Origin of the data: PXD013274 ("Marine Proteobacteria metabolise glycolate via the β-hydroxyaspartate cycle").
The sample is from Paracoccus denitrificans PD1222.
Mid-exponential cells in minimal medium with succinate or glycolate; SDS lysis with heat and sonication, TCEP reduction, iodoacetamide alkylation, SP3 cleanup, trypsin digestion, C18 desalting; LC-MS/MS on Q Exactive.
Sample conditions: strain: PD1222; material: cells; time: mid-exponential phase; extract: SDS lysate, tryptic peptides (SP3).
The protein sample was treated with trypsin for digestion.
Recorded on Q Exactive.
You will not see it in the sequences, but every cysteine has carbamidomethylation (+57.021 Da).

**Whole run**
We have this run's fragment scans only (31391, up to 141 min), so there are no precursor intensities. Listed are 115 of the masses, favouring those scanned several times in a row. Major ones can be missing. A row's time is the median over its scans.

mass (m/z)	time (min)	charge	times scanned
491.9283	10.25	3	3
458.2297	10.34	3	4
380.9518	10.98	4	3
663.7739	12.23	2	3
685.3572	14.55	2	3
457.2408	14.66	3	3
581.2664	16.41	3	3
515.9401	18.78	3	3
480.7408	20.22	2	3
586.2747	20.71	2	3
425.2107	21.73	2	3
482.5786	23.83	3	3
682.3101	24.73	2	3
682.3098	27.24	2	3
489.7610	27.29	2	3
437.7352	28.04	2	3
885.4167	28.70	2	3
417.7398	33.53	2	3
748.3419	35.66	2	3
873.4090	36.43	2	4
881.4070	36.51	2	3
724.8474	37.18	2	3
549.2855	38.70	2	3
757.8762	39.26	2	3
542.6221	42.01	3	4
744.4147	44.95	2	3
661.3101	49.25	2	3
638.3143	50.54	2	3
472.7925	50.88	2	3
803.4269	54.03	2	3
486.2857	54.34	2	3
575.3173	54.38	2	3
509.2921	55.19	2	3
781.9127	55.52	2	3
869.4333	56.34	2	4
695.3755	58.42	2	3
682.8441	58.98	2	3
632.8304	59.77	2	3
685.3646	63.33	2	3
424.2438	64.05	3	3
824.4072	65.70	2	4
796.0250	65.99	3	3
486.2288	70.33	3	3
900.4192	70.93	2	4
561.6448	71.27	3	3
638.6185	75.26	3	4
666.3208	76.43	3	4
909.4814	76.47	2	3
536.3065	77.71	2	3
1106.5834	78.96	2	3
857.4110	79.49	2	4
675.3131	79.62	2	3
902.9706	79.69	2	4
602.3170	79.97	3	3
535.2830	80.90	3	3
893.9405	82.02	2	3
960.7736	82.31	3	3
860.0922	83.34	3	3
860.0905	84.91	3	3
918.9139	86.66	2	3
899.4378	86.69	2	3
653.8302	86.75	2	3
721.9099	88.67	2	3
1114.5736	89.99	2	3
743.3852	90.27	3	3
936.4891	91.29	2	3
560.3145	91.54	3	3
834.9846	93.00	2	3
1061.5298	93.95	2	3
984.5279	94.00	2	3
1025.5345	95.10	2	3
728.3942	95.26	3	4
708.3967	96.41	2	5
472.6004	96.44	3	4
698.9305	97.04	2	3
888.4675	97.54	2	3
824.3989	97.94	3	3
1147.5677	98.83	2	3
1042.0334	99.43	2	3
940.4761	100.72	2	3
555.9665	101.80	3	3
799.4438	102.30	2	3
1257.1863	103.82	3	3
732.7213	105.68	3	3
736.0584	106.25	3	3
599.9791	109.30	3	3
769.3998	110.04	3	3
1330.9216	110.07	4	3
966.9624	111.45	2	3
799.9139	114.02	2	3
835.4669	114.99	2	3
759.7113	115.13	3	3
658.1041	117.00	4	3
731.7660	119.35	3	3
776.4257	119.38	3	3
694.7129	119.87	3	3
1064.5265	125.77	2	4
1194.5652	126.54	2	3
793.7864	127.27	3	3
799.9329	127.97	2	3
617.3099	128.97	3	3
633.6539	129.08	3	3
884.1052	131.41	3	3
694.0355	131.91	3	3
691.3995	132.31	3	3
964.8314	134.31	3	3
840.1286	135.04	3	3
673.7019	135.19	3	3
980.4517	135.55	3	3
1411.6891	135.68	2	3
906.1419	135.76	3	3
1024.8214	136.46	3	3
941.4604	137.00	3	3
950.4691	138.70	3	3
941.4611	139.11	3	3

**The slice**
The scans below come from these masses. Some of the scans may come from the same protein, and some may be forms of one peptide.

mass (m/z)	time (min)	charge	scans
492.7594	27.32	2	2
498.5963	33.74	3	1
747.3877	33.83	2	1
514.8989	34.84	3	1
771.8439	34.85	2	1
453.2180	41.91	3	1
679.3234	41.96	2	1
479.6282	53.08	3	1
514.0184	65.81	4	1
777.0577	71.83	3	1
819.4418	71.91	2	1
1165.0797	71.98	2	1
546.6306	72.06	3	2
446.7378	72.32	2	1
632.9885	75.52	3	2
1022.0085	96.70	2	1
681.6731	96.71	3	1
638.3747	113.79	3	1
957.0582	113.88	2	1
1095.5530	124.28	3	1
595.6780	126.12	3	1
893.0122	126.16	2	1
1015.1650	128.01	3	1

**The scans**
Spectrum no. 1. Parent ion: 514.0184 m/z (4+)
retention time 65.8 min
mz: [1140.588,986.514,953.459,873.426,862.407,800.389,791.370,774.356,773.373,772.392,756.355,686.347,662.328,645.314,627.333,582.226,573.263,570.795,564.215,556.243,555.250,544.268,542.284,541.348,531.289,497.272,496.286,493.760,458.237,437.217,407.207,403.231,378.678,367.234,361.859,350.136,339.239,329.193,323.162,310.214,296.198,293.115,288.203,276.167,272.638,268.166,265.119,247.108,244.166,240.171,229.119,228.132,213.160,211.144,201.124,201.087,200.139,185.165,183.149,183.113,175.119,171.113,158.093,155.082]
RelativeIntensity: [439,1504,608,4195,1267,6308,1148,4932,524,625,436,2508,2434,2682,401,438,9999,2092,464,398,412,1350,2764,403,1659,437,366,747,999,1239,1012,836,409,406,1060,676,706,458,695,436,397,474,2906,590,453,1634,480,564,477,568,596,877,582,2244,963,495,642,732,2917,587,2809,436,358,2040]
Best hit: RATEDLNLGPLVETHMTR (secure, 99%)
Protein: NADH-quinone oxidoreductase chain 3 (nqo3, P29915)
Fragment annotation:
175.12 → y1 +R
276.17 → y2 +T
407.21 → y3 +M
544.27 → y4 +H
272.64 → y4 2+
645.31 → y5 +T
323.16 → y5 2+
774.36 → y6 +E
873.43 → y7 +V
437.22 → y7 2+
986.51 → y8 +L
493.76 → y8 2+
542.28 → y9 2+ +P
361.86 → y9 3+
1140.59 → y10 +G
570.80 → y10 2+
627.33 → y11 2+ +L
329.19 → b3 +RAT
458.24 → b4 +E
573.26 → b5 +D
686.35 → b6 +L
800.39 → b7 +N
158.09 → y1-NH3
756.36 → y6-H2O
378.68 → y6-H2O 2+
555.25 → b5-H2O
556.24 → b5-NH3
953.46 → b9-NH3
772.39 → a7
155.08 → GP internal
171.11 → LG internal
183.15 → PL-CO internal
185.17 → LV-CO internal
201.12 → DL-CO internal
211.14 → PL internal
213.16 → LV internal
229.12 → DL internal
268.17 → LGP internal
310.21 → PLV internal
367.23 → GPLV internal
Further peaks fit a co-eluting peptide: YEGMTVAEMQDLR, charge 3, m/z 514.90; its peaks: y2 288.20, b2 293.12, b3 350.14, y3 403.23, y4 531.29, b5 582.23, y5 662.33, y6 791.37, y7 862.41

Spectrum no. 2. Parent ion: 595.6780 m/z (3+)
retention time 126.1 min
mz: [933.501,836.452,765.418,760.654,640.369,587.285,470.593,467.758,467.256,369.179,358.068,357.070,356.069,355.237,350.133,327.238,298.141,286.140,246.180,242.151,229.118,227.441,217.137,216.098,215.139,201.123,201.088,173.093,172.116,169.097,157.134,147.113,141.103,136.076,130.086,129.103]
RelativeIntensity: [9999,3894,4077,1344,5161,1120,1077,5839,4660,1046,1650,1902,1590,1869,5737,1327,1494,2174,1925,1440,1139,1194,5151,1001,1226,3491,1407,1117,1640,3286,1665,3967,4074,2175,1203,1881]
Best hit: IAGLIGDLVPAEAAFSLK (probable, 90%)
Protein: NADH-quinone oxidoreductase chain 3 (nqo3, P29915)
Fragment annotation:
147.11 → y1 +K
765.42 → y7
836.45 → y8 +A
933.50 → y9 +P
467.26 → y9 2+
242.15 → b3 +IAG
355.24 → b4 +L
640.37 → b7 +IGD
129.10 → y1-H2O
130.09 → y1-NH3
157.13 → a2
327.24 → a4
286.14 → IGD internal
298.14 → PAE internal
369.18 → PAEA internal
587.29 → PAEAAF internal

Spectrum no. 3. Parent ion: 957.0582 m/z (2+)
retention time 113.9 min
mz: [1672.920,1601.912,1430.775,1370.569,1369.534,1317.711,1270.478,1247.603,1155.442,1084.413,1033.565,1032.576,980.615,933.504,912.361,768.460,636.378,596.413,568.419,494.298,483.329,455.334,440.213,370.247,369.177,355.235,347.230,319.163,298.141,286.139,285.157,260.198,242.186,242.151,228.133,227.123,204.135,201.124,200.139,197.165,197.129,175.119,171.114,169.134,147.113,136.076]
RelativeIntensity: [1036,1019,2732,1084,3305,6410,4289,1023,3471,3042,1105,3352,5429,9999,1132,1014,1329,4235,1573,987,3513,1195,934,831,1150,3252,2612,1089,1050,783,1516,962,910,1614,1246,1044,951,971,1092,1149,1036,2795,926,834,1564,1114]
Against scan 2, this peptide measures about 128.09 Da heavier. Shared peaks include that scan's y1 and y9. Moved by the same mass: scan 2's b3 to 370.25 (b4 here), b4 to 483.33 (b5 here), b7 to 768.46 (b8 here).
Best hit: KIAGLIGDLVPAEAAFSLK (secure, 99%)
Protein: NADH-quinone oxidoreductase chain 3 (nqo3, P29915)
Fragment annotation:
147.11 → y1 +K
260.20 → y2 +L
347.23 → y3 +S
494.30 → y4 +F
636.38 → y6 +AA
933.50 → y9 +PAE
1032.58 → y10 +V
1317.71 → y13 +GDL
1430.78 → y14 +I
242.19 → b2 +KI
370.25 → b4 +AG
483.33 → b5 +L
596.41 → b6 +I
768.46 → b8 +GD
980.62 → b10 +LV
455.33 → a5
568.42 → a6
169.13 → VP-CO internal
171.11 → GL internal
197.13 → VP internal
201.12 → SL internal
242.15 → IAG internal
286.14 → IGD internal
298.14 → PAE internal
355.24 → IAGL internal
369.18 → PAEA internal
440.21 → PAEAA internal

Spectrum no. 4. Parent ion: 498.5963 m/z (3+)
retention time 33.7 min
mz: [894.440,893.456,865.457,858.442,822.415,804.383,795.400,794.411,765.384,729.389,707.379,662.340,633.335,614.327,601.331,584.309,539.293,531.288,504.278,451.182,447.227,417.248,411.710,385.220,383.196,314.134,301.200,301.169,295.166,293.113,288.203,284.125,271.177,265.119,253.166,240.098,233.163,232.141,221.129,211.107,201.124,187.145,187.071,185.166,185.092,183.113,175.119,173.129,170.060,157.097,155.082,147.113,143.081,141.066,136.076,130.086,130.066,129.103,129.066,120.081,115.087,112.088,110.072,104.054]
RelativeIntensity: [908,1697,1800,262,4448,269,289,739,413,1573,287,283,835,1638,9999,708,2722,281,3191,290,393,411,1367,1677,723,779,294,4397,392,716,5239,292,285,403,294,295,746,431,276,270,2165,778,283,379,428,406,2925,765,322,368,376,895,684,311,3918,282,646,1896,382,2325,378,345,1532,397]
Best hit: DLRPGPEGAPSEIR (secure, 99%)
Protein: NADH-quinone oxidoreductase chain 3 (nqo3, P29915)
Fragment annotation:
175.12 → y1 +R
288.20 → y2 +I
417.25 → y3 +E
504.28 → y4 +S
601.33 → y5 +P
301.17 → y5 2+
729.39 → y7 +GA
633.34 → y12 2+
385.22 → b3 +DLR
539.29 → b5 +PG
765.38 → b7 +PE
383.20 → b7 2+
822.42 → b8 +G
411.71 → b8 2+
893.46 → b9 +A
447.23 → b9 2+
271.18 → y2-NH3
584.31 → y5-NH3
211.11 → b2-H2O
201.12 → a2
794.41 → a8
865.46 → a9
129.07 → GA internal
155.08 → PG internal
157.10 → PS-CO internal
185.09 → PS internal
187.07 → EG internal
284.13 → GPE internal
314.13 → PSE internal
112.09 → imm R-NH3

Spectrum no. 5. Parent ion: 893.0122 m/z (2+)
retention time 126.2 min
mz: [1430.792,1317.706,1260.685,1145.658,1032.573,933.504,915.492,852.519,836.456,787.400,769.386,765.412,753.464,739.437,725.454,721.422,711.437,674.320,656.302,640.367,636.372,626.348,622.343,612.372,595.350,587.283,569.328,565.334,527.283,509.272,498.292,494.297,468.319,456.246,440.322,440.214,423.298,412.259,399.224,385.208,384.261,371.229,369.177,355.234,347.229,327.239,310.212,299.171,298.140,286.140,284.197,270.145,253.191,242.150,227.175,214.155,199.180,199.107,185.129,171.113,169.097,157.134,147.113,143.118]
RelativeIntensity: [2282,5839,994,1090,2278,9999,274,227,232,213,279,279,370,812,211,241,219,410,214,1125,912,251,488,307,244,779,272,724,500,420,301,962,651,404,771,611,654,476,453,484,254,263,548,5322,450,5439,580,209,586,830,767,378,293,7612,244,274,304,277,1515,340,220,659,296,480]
Same neutral mass as scan 2, in a different charge state and at about the same time. Recurring here: that scan's b3, b4, b7, y1, y7, y8 and y9.
Best hit: IAGLIGDLVPAEAAFSLK (secure, 99%)
Protein: NADH-quinone oxidoreductase chain 3 (nqo3, P29915)
Fragment annotation:
147.11 → y1 +K
347.23 → y3 +SL
494.30 → y4 +F
565.33 → y5 +A
636.37 → y6 +A
765.41 → y7 +E
836.46 → y8 +A
933.50 → y9 +P
1032.57 → y10 +V
1145.66 → y11 +L
1260.69 → y12 +D
1317.71 → y13 +G
1430.79 → y14 +I
185.13 → b2 +IA
242.15 → b3 +G
355.23 → b4 +L
468.32 → b5 +I
640.37 → b7 +GD
852.52 → b9 +LV
915.49 → y9-H2O
157.13 → a2
214.16 → a3
327.24 → a4
440.32 → a5
612.37 → a7
143.12 → GL-CO internal
169.10 → PA internal
171.11 → GL internal
199.18 → LI-CO internal
227.18 → LI internal
284.20 → GLI internal
286.14 → IGD internal
298.14 → PAE internal
310.21 → LVP internal
369.18 → PAEA internal
385.21 → GDLV internal
399.22 → LIGD internal
440.21 → PAEAA internal
587.28 → PAEAAF internal

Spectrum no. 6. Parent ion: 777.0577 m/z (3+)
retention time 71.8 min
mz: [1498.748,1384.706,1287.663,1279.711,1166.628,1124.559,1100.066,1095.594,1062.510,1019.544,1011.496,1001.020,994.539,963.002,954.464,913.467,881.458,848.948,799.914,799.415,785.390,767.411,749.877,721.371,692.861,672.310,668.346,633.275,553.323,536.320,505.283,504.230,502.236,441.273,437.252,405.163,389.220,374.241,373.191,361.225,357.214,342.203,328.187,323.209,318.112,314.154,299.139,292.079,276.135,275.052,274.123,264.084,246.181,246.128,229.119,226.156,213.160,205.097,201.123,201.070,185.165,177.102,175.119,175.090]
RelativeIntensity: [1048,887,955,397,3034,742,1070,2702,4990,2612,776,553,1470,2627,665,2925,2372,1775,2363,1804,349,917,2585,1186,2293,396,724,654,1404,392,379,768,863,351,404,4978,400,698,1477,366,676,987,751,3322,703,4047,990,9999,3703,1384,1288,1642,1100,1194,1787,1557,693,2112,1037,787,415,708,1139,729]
Best hit: MCLVEVVGGPPKPAASCAMQVK (secure, 99%)
Protein: NADH-quinone oxidoreductase chain 3 (nqo3, P29915)
Fragment annotation:
246.18 → y2 +VK
374.24 → y3 +Q
505.28 → y4 +M
1062.51 → y10
1287.66 → y12 +PK
1384.71 → y13 +P
692.86 → y13 2+
721.37 → y14 2+ +G
1498.75 → y15 +G
749.88 → y15 2+
799.42 → y16 2+ +V
848.95 → y17 2+ +V
913.47 → y18 2+ +E
963.00 → y19 2+ +V
1019.54 → y20 2+ +L
292.08 → b2 +MC
405.16 → b3 +L
504.23 → b4 +V
633.28 → b5 +E
357.21 → y3-NH3
264.08 → a2
185.17 → LV-CO internal
201.12 → VE-CO internal
213.16 → LV internal
226.16 → PK internal
229.12 → VE internal
246.13 → CL-CO internal
274.12 → CL internal
323.21 → PPK internal
328.19 → VEV internal
342.20 → LVE internal
373.19 → CLV internal
441.27 → LVEV internal
502.24 → CLVE internal
799.91 → y16 2+ 13C

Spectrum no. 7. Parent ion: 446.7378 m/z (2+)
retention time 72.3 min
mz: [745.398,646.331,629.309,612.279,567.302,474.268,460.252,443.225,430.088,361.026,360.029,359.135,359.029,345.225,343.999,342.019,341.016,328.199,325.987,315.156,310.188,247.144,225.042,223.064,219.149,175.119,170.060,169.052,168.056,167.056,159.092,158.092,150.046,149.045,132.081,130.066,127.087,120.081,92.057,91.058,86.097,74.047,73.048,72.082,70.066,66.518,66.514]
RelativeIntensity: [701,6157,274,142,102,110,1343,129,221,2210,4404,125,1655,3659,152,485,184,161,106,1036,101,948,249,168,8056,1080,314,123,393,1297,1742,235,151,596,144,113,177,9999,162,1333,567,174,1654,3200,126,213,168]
Best hit: FVWDGLR (secure, 99%)
Protein: NADH-quinone oxidoreductase chain 3 (nqo3, P29915)
Fragment annotation:
175.12 → y1 +R
345.23 → y3 +GL
460.25 → y4 +D
646.33 → y5 +W
745.40 → y6 +V
247.14 → b2 +FV
158.09 → y1-NH3
328.20 → y3-NH3
443.23 → y4-NH3
629.31 → y5-NH3
315.16 → y5-NH3 2+
219.15 → a2
359.14 → WDG internal
72.08 → imm V
86.10 → imm L/I
120.08 → imm F
159.09 → imm W

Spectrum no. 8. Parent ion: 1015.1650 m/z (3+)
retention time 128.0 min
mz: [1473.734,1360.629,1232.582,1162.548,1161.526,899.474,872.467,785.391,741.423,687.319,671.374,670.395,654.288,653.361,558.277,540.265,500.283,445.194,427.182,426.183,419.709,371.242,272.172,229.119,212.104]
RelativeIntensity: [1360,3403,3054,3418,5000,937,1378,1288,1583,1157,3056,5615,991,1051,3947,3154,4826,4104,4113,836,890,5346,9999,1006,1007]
Best hit: IDDTIIEVDPNMTLIQACEMAGIEVPR (secure, 99%)
Protein: NADH-quinone oxidoreductase chain 3 (nqo3, P29915)
Fragment annotation:
272.17 → y2 +PR
371.24 → y3 +V
500.28 → y4 +E
670.40 → y6 +GI
741.42 → y7 +A
872.47 → y8 +M
1161.53 → y10 +CE
1232.58 → y11 +A
1360.63 → y12 +Q
1473.73 → y13 +I
229.12 → b2 +ID
445.19 → b4 +DT
558.28 → b5 +I
899.47 → b8 +IEV
785.39 → y14-NH3 2+
427.18 → b4-H2O
540.27 → b5-H2O
653.36 → b6-H2O
212.10 → PN internal

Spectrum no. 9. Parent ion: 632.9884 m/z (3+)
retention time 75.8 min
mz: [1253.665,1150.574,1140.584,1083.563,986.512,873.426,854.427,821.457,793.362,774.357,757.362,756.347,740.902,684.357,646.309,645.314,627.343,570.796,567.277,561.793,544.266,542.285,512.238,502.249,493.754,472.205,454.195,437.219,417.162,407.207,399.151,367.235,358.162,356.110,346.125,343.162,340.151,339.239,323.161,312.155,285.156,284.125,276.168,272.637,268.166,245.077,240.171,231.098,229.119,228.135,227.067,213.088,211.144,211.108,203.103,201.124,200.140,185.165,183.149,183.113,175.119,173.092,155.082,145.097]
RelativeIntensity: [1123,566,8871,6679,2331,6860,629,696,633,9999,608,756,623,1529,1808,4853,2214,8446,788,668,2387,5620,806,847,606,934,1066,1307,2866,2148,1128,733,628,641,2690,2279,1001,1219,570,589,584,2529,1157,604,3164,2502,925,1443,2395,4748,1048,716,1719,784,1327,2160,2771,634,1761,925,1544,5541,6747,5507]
Against scan 1, this peptide measures about 156.10 Da lighter. Recurring here: that scan's y7, y7 2+, y8, y8 2+, y9 2+, y10, y10 2+ and y11 2+. Moved by the same mass: that scan's b3 to 173.09 (b2 here), b5 to 417.16 (b4 here).
Best hit: ATEDLNLGPLVETHMTR (secure, 99%)
Protein: NADH-quinone oxidoreductase chain 3 (nqo3, P29915)
Fragment annotation:
175.12 → y1 +R
276.17 → y2 +T
407.21 → y3 +M
544.27 → y4 +H
272.64 → y4 2+
645.31 → y5 +T
323.16 → y5 2+
774.36 → y6 +E
873.43 → y7 +V
437.22 → y7 2+
986.51 → y8 +L
493.75 → y8 2+
1083.56 → y9 +P
542.29 → y9 2+
1140.58 → y10 +G
570.80 → y10 2+
1253.67 → y11 +L
627.34 → y11 2+
684.36 → y12 2+ +N
740.90 → y13 2+ +L
173.09 → b2 +AT
417.16 → b4 +ED
756.35 → y6-H2O
561.79 → y10-H2O 2+
854.43 → y15-NH3 2+
155.08 → b2-H2O
284.13 → b3-H2O
399.15 → b4-H2O
512.24 → b5-H2O
145.10 → a2
183.15 → PL-CO internal
200.14 → LN-CO internal
201.12 → DL-CO internal
203.10 → TE-CO internal
211.14 → PL internal
213.09 → TE-H2O internal
227.07 → ED-H2O internal
228.14 → LN internal
229.12 → DL internal
231.10 → TE internal
245.08 → ED internal
268.17 → LGP internal
285.16 → NLG internal
340.15 → EDL-H2O internal
343.16 → DLN internal
346.13 → TED internal
358.16 → EDL internal
367.24 → GPLV internal
472.21 → EDLN internal

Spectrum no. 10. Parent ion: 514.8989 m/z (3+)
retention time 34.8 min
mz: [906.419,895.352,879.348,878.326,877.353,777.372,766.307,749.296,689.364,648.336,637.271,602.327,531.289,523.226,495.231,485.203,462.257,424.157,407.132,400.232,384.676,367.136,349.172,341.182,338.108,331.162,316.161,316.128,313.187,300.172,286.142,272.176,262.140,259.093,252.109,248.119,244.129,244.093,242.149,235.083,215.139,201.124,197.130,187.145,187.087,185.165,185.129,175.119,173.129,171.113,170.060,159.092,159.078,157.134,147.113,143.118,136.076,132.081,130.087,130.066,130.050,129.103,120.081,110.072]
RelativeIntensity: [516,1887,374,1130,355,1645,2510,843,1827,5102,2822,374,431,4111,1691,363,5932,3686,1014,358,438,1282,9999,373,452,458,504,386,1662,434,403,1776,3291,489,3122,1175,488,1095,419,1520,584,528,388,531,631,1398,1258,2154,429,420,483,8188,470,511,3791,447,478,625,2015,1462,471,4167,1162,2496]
Best hit: NHDGVNEEWISDK (secure, 99%)
Protein: NADH-quinone oxidoreductase chain 3 (nqo3, P29915)
Fragment annotation:
147.11 → y1 +K
262.14 → y2 +D
349.17 → y3 +S
462.26 → y4 +I
648.34 → y5 +W
777.37 → y6 +E
906.42 → y7 +E
252.11 → b2 +NH
367.14 → b3 +D
424.16 → b4 +G
523.23 → b5 +V
637.27 → b6 +N
766.31 → b7 +E
895.35 → b8 +E
129.10 → y1-H2O
130.09 → y1-NH3
244.13 → y2-H2O
331.16 → y3-H2O
316.16 → y5-NH3 2+
235.08 → b2-NH3
407.13 → b4-NH3
878.33 → b8-NH3
495.23 → a5
173.13 → IS-CO internal
201.12 → IS internal
244.09 → NE internal
259.09 → EE internal
272.18 → WI-CO internal
300.17 → WI internal
316.13 → EW internal
110.07 → imm H
159.09 → imm W

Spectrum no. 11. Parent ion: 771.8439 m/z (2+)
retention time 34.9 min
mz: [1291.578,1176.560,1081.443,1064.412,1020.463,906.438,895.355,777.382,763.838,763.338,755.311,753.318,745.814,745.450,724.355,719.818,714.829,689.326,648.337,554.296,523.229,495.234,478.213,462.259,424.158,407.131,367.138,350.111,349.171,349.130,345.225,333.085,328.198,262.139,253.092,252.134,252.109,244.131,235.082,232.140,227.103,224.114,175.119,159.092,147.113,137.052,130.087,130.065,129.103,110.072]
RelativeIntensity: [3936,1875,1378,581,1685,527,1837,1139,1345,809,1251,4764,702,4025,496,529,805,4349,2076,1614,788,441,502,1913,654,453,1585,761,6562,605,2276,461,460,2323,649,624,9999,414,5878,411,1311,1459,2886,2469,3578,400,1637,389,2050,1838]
Same neutral mass as scan 10, at another charge and at about the same time. Recurring here: scan 10's b8, y1, y2, y3, y4, y5, y6 and y7.
Best hit: NHDGVNEEWISDK (secure, 99%)
Protein: NADH-quinone oxidoreductase chain 3 (nqo3, P29915)
Fragment annotation:
147.11 → y1 +K
262.14 → y2 +D
349.17 → y3 +S
462.26 → y4 +I
648.34 → y5 +W
777.38 → y6 +E
906.44 → y7 +E
1020.46 → y8 +N
1176.56 → y10 +GV
1291.58 → y11 +D
714.83 → y12 2+ +H
252.11 → b2 +NH
367.14 → b3 +D
424.16 → b4 +G
523.23 → b5 +V
895.36 → b8 +NEE
1081.44 → b9 +W
129.10 → y1-H2O
130.09 → y1-NH3
244.13 → y2-H2O
235.08 → b2-NH3
349.13 → b3-H2O
350.11 → b3-NH3
407.13 → b4-NH3
1064.41 → b9-NH3
224.11 → a2
495.23 → a5
763.34 → precursor-NH3 2+
253.09 → HD internal
110.07 → imm H
159.09 → imm W
763.84 → precursor-NH3 2+ 13C

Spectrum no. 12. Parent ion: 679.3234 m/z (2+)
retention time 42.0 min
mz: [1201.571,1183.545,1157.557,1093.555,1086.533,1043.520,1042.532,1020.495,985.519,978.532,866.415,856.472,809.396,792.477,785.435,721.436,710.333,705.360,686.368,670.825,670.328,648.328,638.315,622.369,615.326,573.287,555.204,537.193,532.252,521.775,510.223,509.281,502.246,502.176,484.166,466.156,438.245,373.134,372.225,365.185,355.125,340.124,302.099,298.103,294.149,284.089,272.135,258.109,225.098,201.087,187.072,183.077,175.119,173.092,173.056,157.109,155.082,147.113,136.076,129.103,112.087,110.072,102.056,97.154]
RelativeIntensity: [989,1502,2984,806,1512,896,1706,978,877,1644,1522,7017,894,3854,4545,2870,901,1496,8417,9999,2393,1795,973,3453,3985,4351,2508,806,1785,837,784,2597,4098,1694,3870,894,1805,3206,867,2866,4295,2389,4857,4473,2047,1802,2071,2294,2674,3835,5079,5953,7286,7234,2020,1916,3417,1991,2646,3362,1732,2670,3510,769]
Best hit: EADGEAVLAHAM[Oxidation]K (secure, 99%)
Protein: a variant or close relative of NADH-quinone oxidoreductase chain 3 (nqo3, P29915)
Fragment annotation:
147.11 → y1 +K
294.15 → y2 +M[Oxidation]
365.19 → y3 +A
502.25 → y4 +H
573.29 → y5 +A
686.37 → y6 +L
785.44 → y7 +V
856.47 → y8 +A
985.52 → y9 +E
1042.53 → y10 +G
521.78 → y10 2+
1157.56 → y11 +D
201.09 → b2 +EA
373.13 → b4 +DG
502.18 → b5 +E
129.10 → y1-H2O
438.25 → y4-CH4SO
509.28 → y5-CH4SO
622.37 → y6-CH4SO
721.44 → y7-CH4SO
792.48 → y8-CH4SO
978.53 → y10-CH4SO
183.08 → b2-H2O
298.10 → b3-H2O
355.13 → b4-H2O
484.17 → b5-H2O
555.20 → b6-H2O
102.06 → a1
173.09 → a2
670.33 → precursor-H2O 2+
173.06 → DG internal
187.07 → AD internal
258.11 → GEA internal
284.09 → DGE-H2O internal
302.10 → DGE internal
110.07 → imm H

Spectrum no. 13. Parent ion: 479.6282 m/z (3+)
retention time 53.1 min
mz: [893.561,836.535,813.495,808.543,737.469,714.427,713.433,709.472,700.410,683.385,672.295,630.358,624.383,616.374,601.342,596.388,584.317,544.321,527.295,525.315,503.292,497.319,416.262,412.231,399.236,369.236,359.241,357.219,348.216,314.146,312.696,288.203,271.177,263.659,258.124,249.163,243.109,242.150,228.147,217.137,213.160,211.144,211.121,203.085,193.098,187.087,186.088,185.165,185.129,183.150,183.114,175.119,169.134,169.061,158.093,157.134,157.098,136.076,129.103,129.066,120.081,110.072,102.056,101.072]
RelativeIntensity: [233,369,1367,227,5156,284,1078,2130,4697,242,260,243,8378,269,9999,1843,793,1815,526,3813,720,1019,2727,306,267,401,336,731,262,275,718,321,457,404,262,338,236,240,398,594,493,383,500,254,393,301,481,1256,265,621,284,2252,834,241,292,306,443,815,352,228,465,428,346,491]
Best hit: ARPSIVIVGQGAIR (secure, 99%)
Protein: a variant or close relative of NADH-quinone oxidoreductase chain 3 (nqo3, P29915)
Fragment annotation:
175.12 → y1 +R
288.20 → y2 +I
359.24 → y3 +A
416.26 → y4 +G
544.32 → y5 +Q
601.34 → y6 +G
700.41 → y7 +V
813.50 → y8 +I
228.15 → b2 +AR
412.23 → b4 +PS
525.32 → b5 +I
624.38 → b6 +V
312.70 → b6 2+
737.47 → b7 +I
369.24 → b7 2+
836.54 → b8 +V
893.56 → b9 +G
158.09 → y1-NH3
271.18 → y2-NH3
399.24 → y4-NH3
527.30 → y5-NH3
584.32 → y6-NH3
683.39 → y7-NH3
211.12 → b2-NH3
497.32 → a5
596.39 → a6
709.47 → a7
808.54 → a8
129.07 → GA internal
129.10 → VG-CO internal
157.10 → VG internal
157.13 → AI-CO internal
185.13 → AI internal
185.17 → IV-CO internal
186.09 → GQ internal
213.16 → IV internal
242.15 → GAI internal
243.11 → GQG internal
314.15 → GQGA internal
101.07 → imm Q

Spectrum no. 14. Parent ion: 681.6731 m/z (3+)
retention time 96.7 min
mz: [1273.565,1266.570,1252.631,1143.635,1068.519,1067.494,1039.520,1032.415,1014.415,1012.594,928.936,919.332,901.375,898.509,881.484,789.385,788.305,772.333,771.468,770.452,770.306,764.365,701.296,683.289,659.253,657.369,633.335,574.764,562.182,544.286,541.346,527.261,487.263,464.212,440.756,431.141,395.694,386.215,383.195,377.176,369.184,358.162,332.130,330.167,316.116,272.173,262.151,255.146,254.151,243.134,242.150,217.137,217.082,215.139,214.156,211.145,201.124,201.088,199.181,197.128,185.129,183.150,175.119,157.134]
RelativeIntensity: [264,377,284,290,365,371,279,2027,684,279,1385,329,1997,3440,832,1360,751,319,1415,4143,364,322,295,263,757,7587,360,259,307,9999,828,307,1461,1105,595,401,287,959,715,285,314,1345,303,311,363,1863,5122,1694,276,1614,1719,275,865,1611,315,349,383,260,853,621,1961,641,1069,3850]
Best hit: IEDIDDAEMIQLIGTNPR (secure, 99%)
Protein: NADH-quinone oxidoreductase chain 3 (nqo3, P29915)
Fragment annotation:
175.12 → y1 +R
272.17 → y2 +P
386.22 → y3 +N
487.26 → y4 +T
544.29 → y5 +G
657.37 → y6 +I
770.45 → y7 +L
898.51 → y8 +Q
243.13 → b2 +IE
358.16 → b3 +D
701.30 → b6 +IDD
772.33 → b7 +A
901.38 → b8 +E
1032.42 → b9 +M
1273.57 → b11 +IQ
255.15 → y2-NH3
369.18 → y3-NH3
527.26 → y5-NH3
881.48 → y8-NH3
440.76 → y8-H2O 2+
683.29 → b6-H2O
1014.42 → b9-H2O
215.14 → a2
330.17 → a3
201.09 → AE internal
214.16 → IQ-CO internal
242.15 → IQ internal
316.12 → DAE internal
332.13 → AEM internal
431.14 → DDAE internal

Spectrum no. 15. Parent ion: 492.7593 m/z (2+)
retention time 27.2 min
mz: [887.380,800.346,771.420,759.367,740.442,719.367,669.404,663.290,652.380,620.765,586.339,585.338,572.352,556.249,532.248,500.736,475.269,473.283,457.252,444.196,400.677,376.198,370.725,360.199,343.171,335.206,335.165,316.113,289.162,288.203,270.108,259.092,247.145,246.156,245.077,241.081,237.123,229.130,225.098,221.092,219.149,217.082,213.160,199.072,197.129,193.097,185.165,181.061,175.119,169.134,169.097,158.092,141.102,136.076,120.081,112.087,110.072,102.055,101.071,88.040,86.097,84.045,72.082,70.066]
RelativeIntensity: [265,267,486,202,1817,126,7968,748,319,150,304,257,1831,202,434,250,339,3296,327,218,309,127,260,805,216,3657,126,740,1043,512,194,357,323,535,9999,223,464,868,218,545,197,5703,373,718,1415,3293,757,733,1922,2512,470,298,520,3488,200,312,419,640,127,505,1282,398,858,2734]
Best hit: DEAPVLNAR (secure, 99%)
Protein: NADH-quinone oxidoreductase chain 3 (nqo3, P29915)
Fragment annotation:
175.12 → y1 +R
246.16 → y2 +A
360.20 → y3 +N
473.28 → y4 +L
572.35 → y5 +V
669.40 → y6 +P
335.21 → y6 2+
740.44 → y7 +A
370.73 → y7 2+
245.08 → b2 +DE
316.11 → b3 +A
158.09 → y1-NH3
229.13 → y2-NH3
343.17 → y3-NH3
652.38 → y6-NH3
88.04 → a1
217.08 → a2
141.10 → AP-CO internal
169.10 → AP internal
169.13 → PV-CO internal
185.17 → VL-CO internal
197.13 → PV internal
213.16 → VL internal
70.07 → imm P
72.08 → imm V
84.05 → imm E-H2O
86.10 → imm L/I
102.06 → imm E
112.09 → imm R-NH3
Further peaks fit a co-eluting peptide: GYEELSHMQDNR, charge 3, m/z 493.55; its peaks: b2 221.09, y2 289.16, y4 532.25, y5 663.29, y6 800.35, y7 887.38

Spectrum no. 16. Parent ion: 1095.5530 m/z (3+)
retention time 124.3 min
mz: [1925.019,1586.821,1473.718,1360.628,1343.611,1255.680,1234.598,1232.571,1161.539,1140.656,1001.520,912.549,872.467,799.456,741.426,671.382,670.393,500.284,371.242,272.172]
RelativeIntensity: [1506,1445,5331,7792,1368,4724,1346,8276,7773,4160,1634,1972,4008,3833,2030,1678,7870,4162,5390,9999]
Compared with scan 8, the neutral mass is about 241.16 Da heavier. Shared peaks include that scan's y4, y6, y7, y8, y10, y11, y12 and y13. Shifted by that mass: that scan's b5 to 799.46 (b7 here), b8 to 1140.66 (b10 here).
Best hit: IKIDDTIIEVDPNMTLIQACEMAGIEVPR (secure, 99%)
Protein: NADH-quinone oxidoreductase chain 3 (nqo3, P29915)
Fragment annotation:
272.17 → y2 +PR
371.24 → y3 +V
500.28 → y4 +E
670.39 → y6 +GI
741.43 → y7 +A
872.47 → y8 +M
1001.52 → y9 +E
1161.54 → y10 +C
1232.57 → y11 +A
1360.63 → y12 +Q
1473.72 → y13 +I
1586.82 → y14 +L
799.46 → b7
912.55 → b8 +I
1140.66 → b10 +EV
1255.68 → b11 +D
1925.02 → b17
1343.61 → y12-NH3
1234.60 → y22-H2O 2+

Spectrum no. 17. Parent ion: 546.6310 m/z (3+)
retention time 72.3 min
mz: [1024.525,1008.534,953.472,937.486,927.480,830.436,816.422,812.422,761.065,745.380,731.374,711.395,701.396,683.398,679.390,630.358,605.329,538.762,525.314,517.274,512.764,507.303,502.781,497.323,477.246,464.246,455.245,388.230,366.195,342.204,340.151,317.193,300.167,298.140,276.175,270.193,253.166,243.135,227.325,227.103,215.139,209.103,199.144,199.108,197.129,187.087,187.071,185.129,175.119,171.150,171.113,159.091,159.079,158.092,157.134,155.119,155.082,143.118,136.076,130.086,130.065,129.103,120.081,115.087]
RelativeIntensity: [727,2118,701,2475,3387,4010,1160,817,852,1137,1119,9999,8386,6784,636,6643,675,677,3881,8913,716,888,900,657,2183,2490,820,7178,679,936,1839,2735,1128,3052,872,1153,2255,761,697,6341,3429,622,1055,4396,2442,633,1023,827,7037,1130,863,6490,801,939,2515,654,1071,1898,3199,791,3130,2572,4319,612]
Best hit: LRPASWPEALEAAAR (secure, 99%)
Protein: NADH-quinone oxidoreductase chain 3 (nqo3, P29915)
Fragment annotation:
175.12 → y1 +R
317.19 → y3 +AA
388.23 → y4 +A
517.27 → y5 +E
630.36 → y6 +L
701.40 → y7 +A
830.44 → y8 +E
927.48 → y9 +P
464.25 → y9 2+
270.19 → b2 +LR
525.31 → b5 +PAS
711.40 → b6 +W
937.49 → b8 +PE
1008.53 → b9 +A
158.09 → y1-NH3
300.17 → y3-NH3
812.42 → y8-H2O
455.25 → y9-H2O 2+
253.17 → b2-NH3
507.30 → b5-H2O
497.32 → a5
683.40 → a6
157.13 → AL-CO internal
185.13 → AL internal
199.11 → PE-CO internal
215.14 → LE-CO internal
227.10 → PE internal
243.14 → LE internal
298.14 → PEA internal
159.09 → imm W

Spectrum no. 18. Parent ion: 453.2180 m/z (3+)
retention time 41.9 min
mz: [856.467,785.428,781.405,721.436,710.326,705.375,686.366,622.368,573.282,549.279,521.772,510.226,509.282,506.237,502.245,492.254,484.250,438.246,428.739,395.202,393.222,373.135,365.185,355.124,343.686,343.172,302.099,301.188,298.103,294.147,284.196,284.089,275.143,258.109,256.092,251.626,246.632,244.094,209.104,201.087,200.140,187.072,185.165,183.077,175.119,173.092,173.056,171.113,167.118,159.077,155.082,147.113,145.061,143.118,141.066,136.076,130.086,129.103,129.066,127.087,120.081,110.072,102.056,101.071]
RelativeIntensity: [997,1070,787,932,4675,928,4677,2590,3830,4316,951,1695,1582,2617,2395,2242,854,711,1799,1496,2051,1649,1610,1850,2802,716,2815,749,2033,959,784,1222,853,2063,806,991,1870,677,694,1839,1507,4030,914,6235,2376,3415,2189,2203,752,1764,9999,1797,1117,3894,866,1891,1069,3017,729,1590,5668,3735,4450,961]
Same neutral mass as scan 12, at another charge and at about the same time. The peaks in common include scan 12's y2, y3, y4, y5, y6, y7, y8 and y10 2+.
Best hit: EADGEAVLAHAM[Oxidation]K (secure, 99%)
Protein: a variant or close relative of NADH-quinone oxidoreductase chain 3 (nqo3, P29915)
Fragment annotation:
147.11 → y1 +K
294.15 → y2 +M[Oxidation]
365.19 → y3 +A
502.25 → y4 +H
251.63 → y4 2+
573.28 → y5 +A
686.37 → y6 +L
343.69 → y6 2+
785.43 → y7 +V
393.22 → y7 2+
856.47 → y8 +A
428.74 → y8 2+
521.77 → y10 2+ +GE
201.09 → b2 +EA
373.14 → b4 +DG
129.10 → y1-H2O
130.09 → y1-NH3
301.19 → y3-CH4SO
438.25 → y4-CH4SO
509.28 → y5-CH4SO
622.37 → y6-CH4SO
721.44 → y7-CH4SO
183.08 → b2-H2O
298.10 → b3-H2O
355.12 → b4-H2O
102.06 → a1
173.09 → a2
244.09 → ADG internal
258.11 → GEA internal
284.09 → DGE-H2O internal
284.20 → AVL internal
302.10 → DGE internal
110.07 → imm H

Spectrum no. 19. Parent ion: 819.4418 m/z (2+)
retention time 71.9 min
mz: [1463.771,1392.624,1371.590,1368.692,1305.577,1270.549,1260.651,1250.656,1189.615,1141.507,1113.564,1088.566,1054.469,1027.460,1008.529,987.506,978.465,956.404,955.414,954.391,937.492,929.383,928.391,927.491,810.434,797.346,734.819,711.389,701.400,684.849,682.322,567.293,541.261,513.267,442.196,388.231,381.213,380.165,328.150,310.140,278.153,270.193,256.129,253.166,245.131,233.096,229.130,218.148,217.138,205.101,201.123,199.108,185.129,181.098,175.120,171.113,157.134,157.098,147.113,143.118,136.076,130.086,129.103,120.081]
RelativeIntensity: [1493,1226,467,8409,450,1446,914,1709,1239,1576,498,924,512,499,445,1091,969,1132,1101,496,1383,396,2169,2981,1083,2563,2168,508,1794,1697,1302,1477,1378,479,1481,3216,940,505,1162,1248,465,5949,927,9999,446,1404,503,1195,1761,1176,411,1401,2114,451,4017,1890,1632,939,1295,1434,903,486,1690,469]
The same neutral mass as scan 17, in a different charge state and at about the same time. The peaks in common include scan 17's b2, b6, b8, b9, y1, y4, y7 and y9.
Best hit: LRPASWPEALEAAAR (secure, 99%)
Protein: NADH-quinone oxidoreductase chain 3 (nqo3, P29915)
Fragment annotation:
175.12 → y1 +R
388.23 → y4 +AAA
701.40 → y7 +ALE
927.49 → y9 +PE
1113.56 → y10 +W
1368.69 → y13 +PAS
684.85 → y13 2+
270.19 → b2 +LR
711.39 → b6
937.49 → b8 +PE
1008.53 → b9 +A
1250.66 → b11 +LE
1463.77 → b14 +AAA
229.13 → y2-NH3
253.17 → b2-NH3
810.43 → precursor-H2O 2+
157.13 → AL-CO internal
185.13 → AL internal
256.13 → PAS internal

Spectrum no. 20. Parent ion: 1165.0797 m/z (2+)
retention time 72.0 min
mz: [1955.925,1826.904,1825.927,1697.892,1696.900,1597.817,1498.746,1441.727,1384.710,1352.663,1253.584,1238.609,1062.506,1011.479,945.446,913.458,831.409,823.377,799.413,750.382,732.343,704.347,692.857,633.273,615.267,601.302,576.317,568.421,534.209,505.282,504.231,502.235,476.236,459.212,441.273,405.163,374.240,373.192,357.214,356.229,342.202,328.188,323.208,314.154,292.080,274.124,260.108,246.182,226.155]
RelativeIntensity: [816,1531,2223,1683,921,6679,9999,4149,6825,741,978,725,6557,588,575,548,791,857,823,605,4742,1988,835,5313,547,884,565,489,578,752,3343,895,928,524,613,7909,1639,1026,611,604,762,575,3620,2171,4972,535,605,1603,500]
Same neutral mass as scan 6, at another charge and at about the same time. Recurring here: scan 6's y2, y3, y4, y10, y13, y13 2+, y15 and y16 2+.
Best hit: MCLVEVVGGPPKPAASCAMQVK (secure, 99%)
Protein: NADH-quinone oxidoreductase chain 3 (nqo3, P29915)
Fragment annotation:
246.18 → y2 +VK
374.24 → y3 +Q
505.28 → y4 +M
576.32 → y5 +A
823.38 → y7 +SC
1062.51 → y10 +PAA
1384.71 → y13 +PPK
692.86 → y13 2+
1441.73 → y14 +G
1498.75 → y15 +G
1597.82 → y16 +V
799.41 → y16 2+
1696.90 → y17 +V
1825.93 → y18 +E
292.08 → b2 +MC
405.16 → b3 +L
504.23 → b4 +V
633.27 → b5 +E
732.34 → b6 +V
831.41 → b7 +V
945.45 → b9 +GG
1955.93 → b19
356.23 → y3-H2O
357.21 → y3-NH3
615.27 → b5-H2O
476.24 → a4
704.35 → a6
226.16 → PK internal
260.11 → MQ internal
274.12 → CL internal
323.21 → PPK internal
328.19 → VEV internal
342.20 → LVE internal
373.19 → CLV internal
441.27 → LVEV internal
502.24 → CLVE internal
1697.89 → y17 13C

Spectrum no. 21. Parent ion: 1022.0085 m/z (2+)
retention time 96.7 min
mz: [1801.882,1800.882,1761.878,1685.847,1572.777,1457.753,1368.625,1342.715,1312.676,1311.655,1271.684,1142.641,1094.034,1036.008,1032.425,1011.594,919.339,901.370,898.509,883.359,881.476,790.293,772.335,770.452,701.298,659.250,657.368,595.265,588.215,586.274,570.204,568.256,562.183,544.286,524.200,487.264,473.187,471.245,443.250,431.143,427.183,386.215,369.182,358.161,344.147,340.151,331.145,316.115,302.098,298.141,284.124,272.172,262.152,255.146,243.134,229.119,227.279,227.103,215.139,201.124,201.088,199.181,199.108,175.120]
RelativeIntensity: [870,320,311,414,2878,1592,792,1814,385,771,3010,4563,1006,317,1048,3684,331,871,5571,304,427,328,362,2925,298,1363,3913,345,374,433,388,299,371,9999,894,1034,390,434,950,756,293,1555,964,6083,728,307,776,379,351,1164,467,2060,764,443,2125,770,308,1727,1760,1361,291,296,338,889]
Same neutral mass as scan 14, in a different charge state and at about the same time. The peaks in common include scan 14's y1, y2, y3, y4, y5, y6, y7 and y8.
Best hit: IEDIDDAEMIQLIGTNPR (secure, 99%)
Protein: NADH-quinone oxidoreductase chain 3 (nqo3, P29915)
Fragment annotation:
175.12 → y1 +R
272.17 → y2 +P
386.22 → y3 +N
487.26 → y4 +T
544.29 → y5 +G
657.37 → y6 +I
770.45 → y7 +L
898.51 → y8 +Q
1011.59 → y9 +I
1142.64 → y10 +M
1271.68 → y11 +E
1342.72 → y12 +A
1457.75 → y13 +D
1572.78 → y14 +D
1685.85 → y15 +I
1800.88 → y16 +D
243.13 → b2 +IE
358.16 → b3 +D
471.25 → b4 +I
586.27 → b5 +D
701.30 → b6 +D
772.34 → b7 +A
901.37 → b8 +E
1032.43 → b9 +M
255.15 → y2-NH3
369.18 → y3-NH3
881.48 → y8-NH3
340.15 → b3-H2O
568.26 → b5-H2O
883.36 → b8-H2O
1368.63 → b12-H2O
215.14 → a2
443.25 → a4
201.09 → AE internal
201.12 → DI-CO internal
229.12 → DI internal
302.10 → DDA internal
316.12 → DAE internal
344.15 → DID internal
431.14 → DDAE internal
473.19 → EDID internal

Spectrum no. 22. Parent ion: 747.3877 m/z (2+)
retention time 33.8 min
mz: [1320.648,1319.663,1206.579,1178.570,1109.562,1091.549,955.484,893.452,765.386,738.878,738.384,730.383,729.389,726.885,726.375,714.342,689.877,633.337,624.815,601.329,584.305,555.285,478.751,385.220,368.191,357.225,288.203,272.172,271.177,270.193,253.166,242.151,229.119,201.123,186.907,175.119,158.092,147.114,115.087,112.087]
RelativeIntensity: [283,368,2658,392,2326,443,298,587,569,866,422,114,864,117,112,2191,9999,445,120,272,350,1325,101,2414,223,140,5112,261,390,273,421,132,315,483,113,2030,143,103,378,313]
The same neutral mass as scan 4, in a different charge state and at about the same time. The peaks in common include that scan's b3, b7, b9, y1, y2, y5, y7 and y12 2+.
Best hit: DLRPGPEGAPSEIR (secure, 99%)
Protein: NADH-quinone oxidoreductase chain 3 (nqo3, P29915)
Fragment annotation:
175.12 → y1 +R
288.20 → y2 +I
601.33 → y5 +PSE
729.39 → y7 +GA
955.48 → y9 +PE
1109.56 → y11 +PG
555.29 → y11 2+
633.34 → y12 2+ +R
689.88 → y13 2+ +L
229.12 → b2 +DL
385.22 → b3 +R
765.39 → b7
893.45 → b9 +GA
1206.58 → b12 +PSE
1319.66 → b13 +I
158.09 → y1-NH3
270.19 → y2-H2O
271.18 → y2-NH3
584.31 → y5-NH3
1091.55 → y11-H2O
624.82 → y12-NH3 2+
368.19 → b3-NH3
201.12 → a2
357.23 → a3
738.38 → precursor-H2O 2+
738.88 → precursor-NH3 2+
112.09 → imm R-NH3

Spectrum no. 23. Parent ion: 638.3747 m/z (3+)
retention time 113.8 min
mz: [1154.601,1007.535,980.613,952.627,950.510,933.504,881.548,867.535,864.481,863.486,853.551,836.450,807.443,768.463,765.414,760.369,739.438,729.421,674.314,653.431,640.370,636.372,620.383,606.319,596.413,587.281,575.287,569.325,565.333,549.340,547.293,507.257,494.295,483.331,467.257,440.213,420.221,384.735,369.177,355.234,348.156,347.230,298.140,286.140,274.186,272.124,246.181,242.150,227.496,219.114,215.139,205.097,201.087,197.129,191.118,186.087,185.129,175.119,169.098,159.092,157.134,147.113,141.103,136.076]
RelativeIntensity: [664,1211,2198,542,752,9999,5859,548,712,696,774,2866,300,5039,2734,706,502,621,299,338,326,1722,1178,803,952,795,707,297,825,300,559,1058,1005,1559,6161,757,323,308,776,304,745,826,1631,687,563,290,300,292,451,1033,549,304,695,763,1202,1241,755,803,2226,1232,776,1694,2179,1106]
The same neutral mass as scan 3, in a different charge state and at about the same time. Shared peaks include scan 3's b6, b8, b10, y1, y3, y4, y6 and y9.
Best hit: KIAGLIGDLVPAEAAFSLK (secure, 99%)
Protein: NADH-quinone oxidoreductase chain 3 (nqo3, P29915)
Fragment annotation:
147.11 → y1 +K
347.23 → y3 +SL
494.30 → y4 +F
565.33 → y5 +A
636.37 → y6 +A
765.41 → y7 +E
836.45 → y8 +A
933.50 → y9 +P
467.26 → y9 2+
483.33 → b5
596.41 → b6 +I
653.43 → b7 +G
768.46 → b8 +D
384.74 → b8 2+
881.55 → b9 +L
980.61 → b10 +V
853.55 → a9
141.10 → PA-CO internal
157.13 → IA-CO internal
169.10 → PA internal
185.13 → IA internal
191.12 → AF-CO internal
197.13 → VP internal
201.09 → AE internal
219.11 → AF internal
242.15 → IAG internal
272.12 → AEA internal
286.14 → IGD internal
298.14 → PAE internal
355.23 → IAGL internal
369.18 → PAEA internal
440.21 → PAEAA internal
587.28 → PAEAAF internal

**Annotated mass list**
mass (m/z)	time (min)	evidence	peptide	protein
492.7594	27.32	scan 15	DEAPVLNAR	nqo3
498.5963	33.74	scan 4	DLRPGPEGAPSEIR	nqo3
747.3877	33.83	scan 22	DLRPGPEGAPSEIR	nqo3
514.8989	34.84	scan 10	NHDGVNEEWISDK	nqo3
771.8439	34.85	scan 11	NHDGVNEEWISDK	nqo3
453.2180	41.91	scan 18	EADGEAVLAHAM[Oxidation]K	a variant or close relative of nqo3
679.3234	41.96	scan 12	EADGEAVLAHAM[Oxidation]K	a variant or close relative of nqo3
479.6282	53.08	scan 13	ARPSIVIVGQGAIR	a variant or close relative of nqo3
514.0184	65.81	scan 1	RATEDLNLGPLVETHMTR	nqo3
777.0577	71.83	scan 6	MCLVEVVGGPPKPAASCAMQVK	nqo3
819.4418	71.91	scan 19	LRPASWPEALEAAAR	nqo3
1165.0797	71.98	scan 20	MCLVEVVGGPPKPAASCAMQVK	nqo3
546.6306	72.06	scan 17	LRPASWPEALEAAAR	nqo3
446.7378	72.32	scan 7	FVWDGLR	nqo3
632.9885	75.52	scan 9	ATEDLNLGPLVETHMTR	nqo3
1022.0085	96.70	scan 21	IEDIDDAEMIQLIGTNPR	nqo3
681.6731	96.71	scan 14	IEDIDDAEMIQLIGTNPR	nqo3
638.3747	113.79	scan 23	KIAGLIGDLVPAEAAFSLK	nqo3
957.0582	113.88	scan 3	KIAGLIGDLVPAEAAFSLK	nqo3
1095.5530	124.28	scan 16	IKIDDTIIEVDPNMTLIQACEMAGIEVPR	nqo3
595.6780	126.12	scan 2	IAGLIGDLVPAEAAFSLK	nqo3
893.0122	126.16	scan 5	IAGLIGDLVPAEAAFSLK	nqo3
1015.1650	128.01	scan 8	IDDTIIEVDPNMTLIQACEMAGIEVPR	nqo3

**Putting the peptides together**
- Scans 1, 2, 3, 4, 5, 6, 7, 8, 9, 10, 11, 12, 13, 14, 15, 16, 17, 18, 19, 20, 21, 22 and 23: 15 peptides of NADH-quinone oxidoreductase chain 3 (nqo3, P29915) or of its close relatives.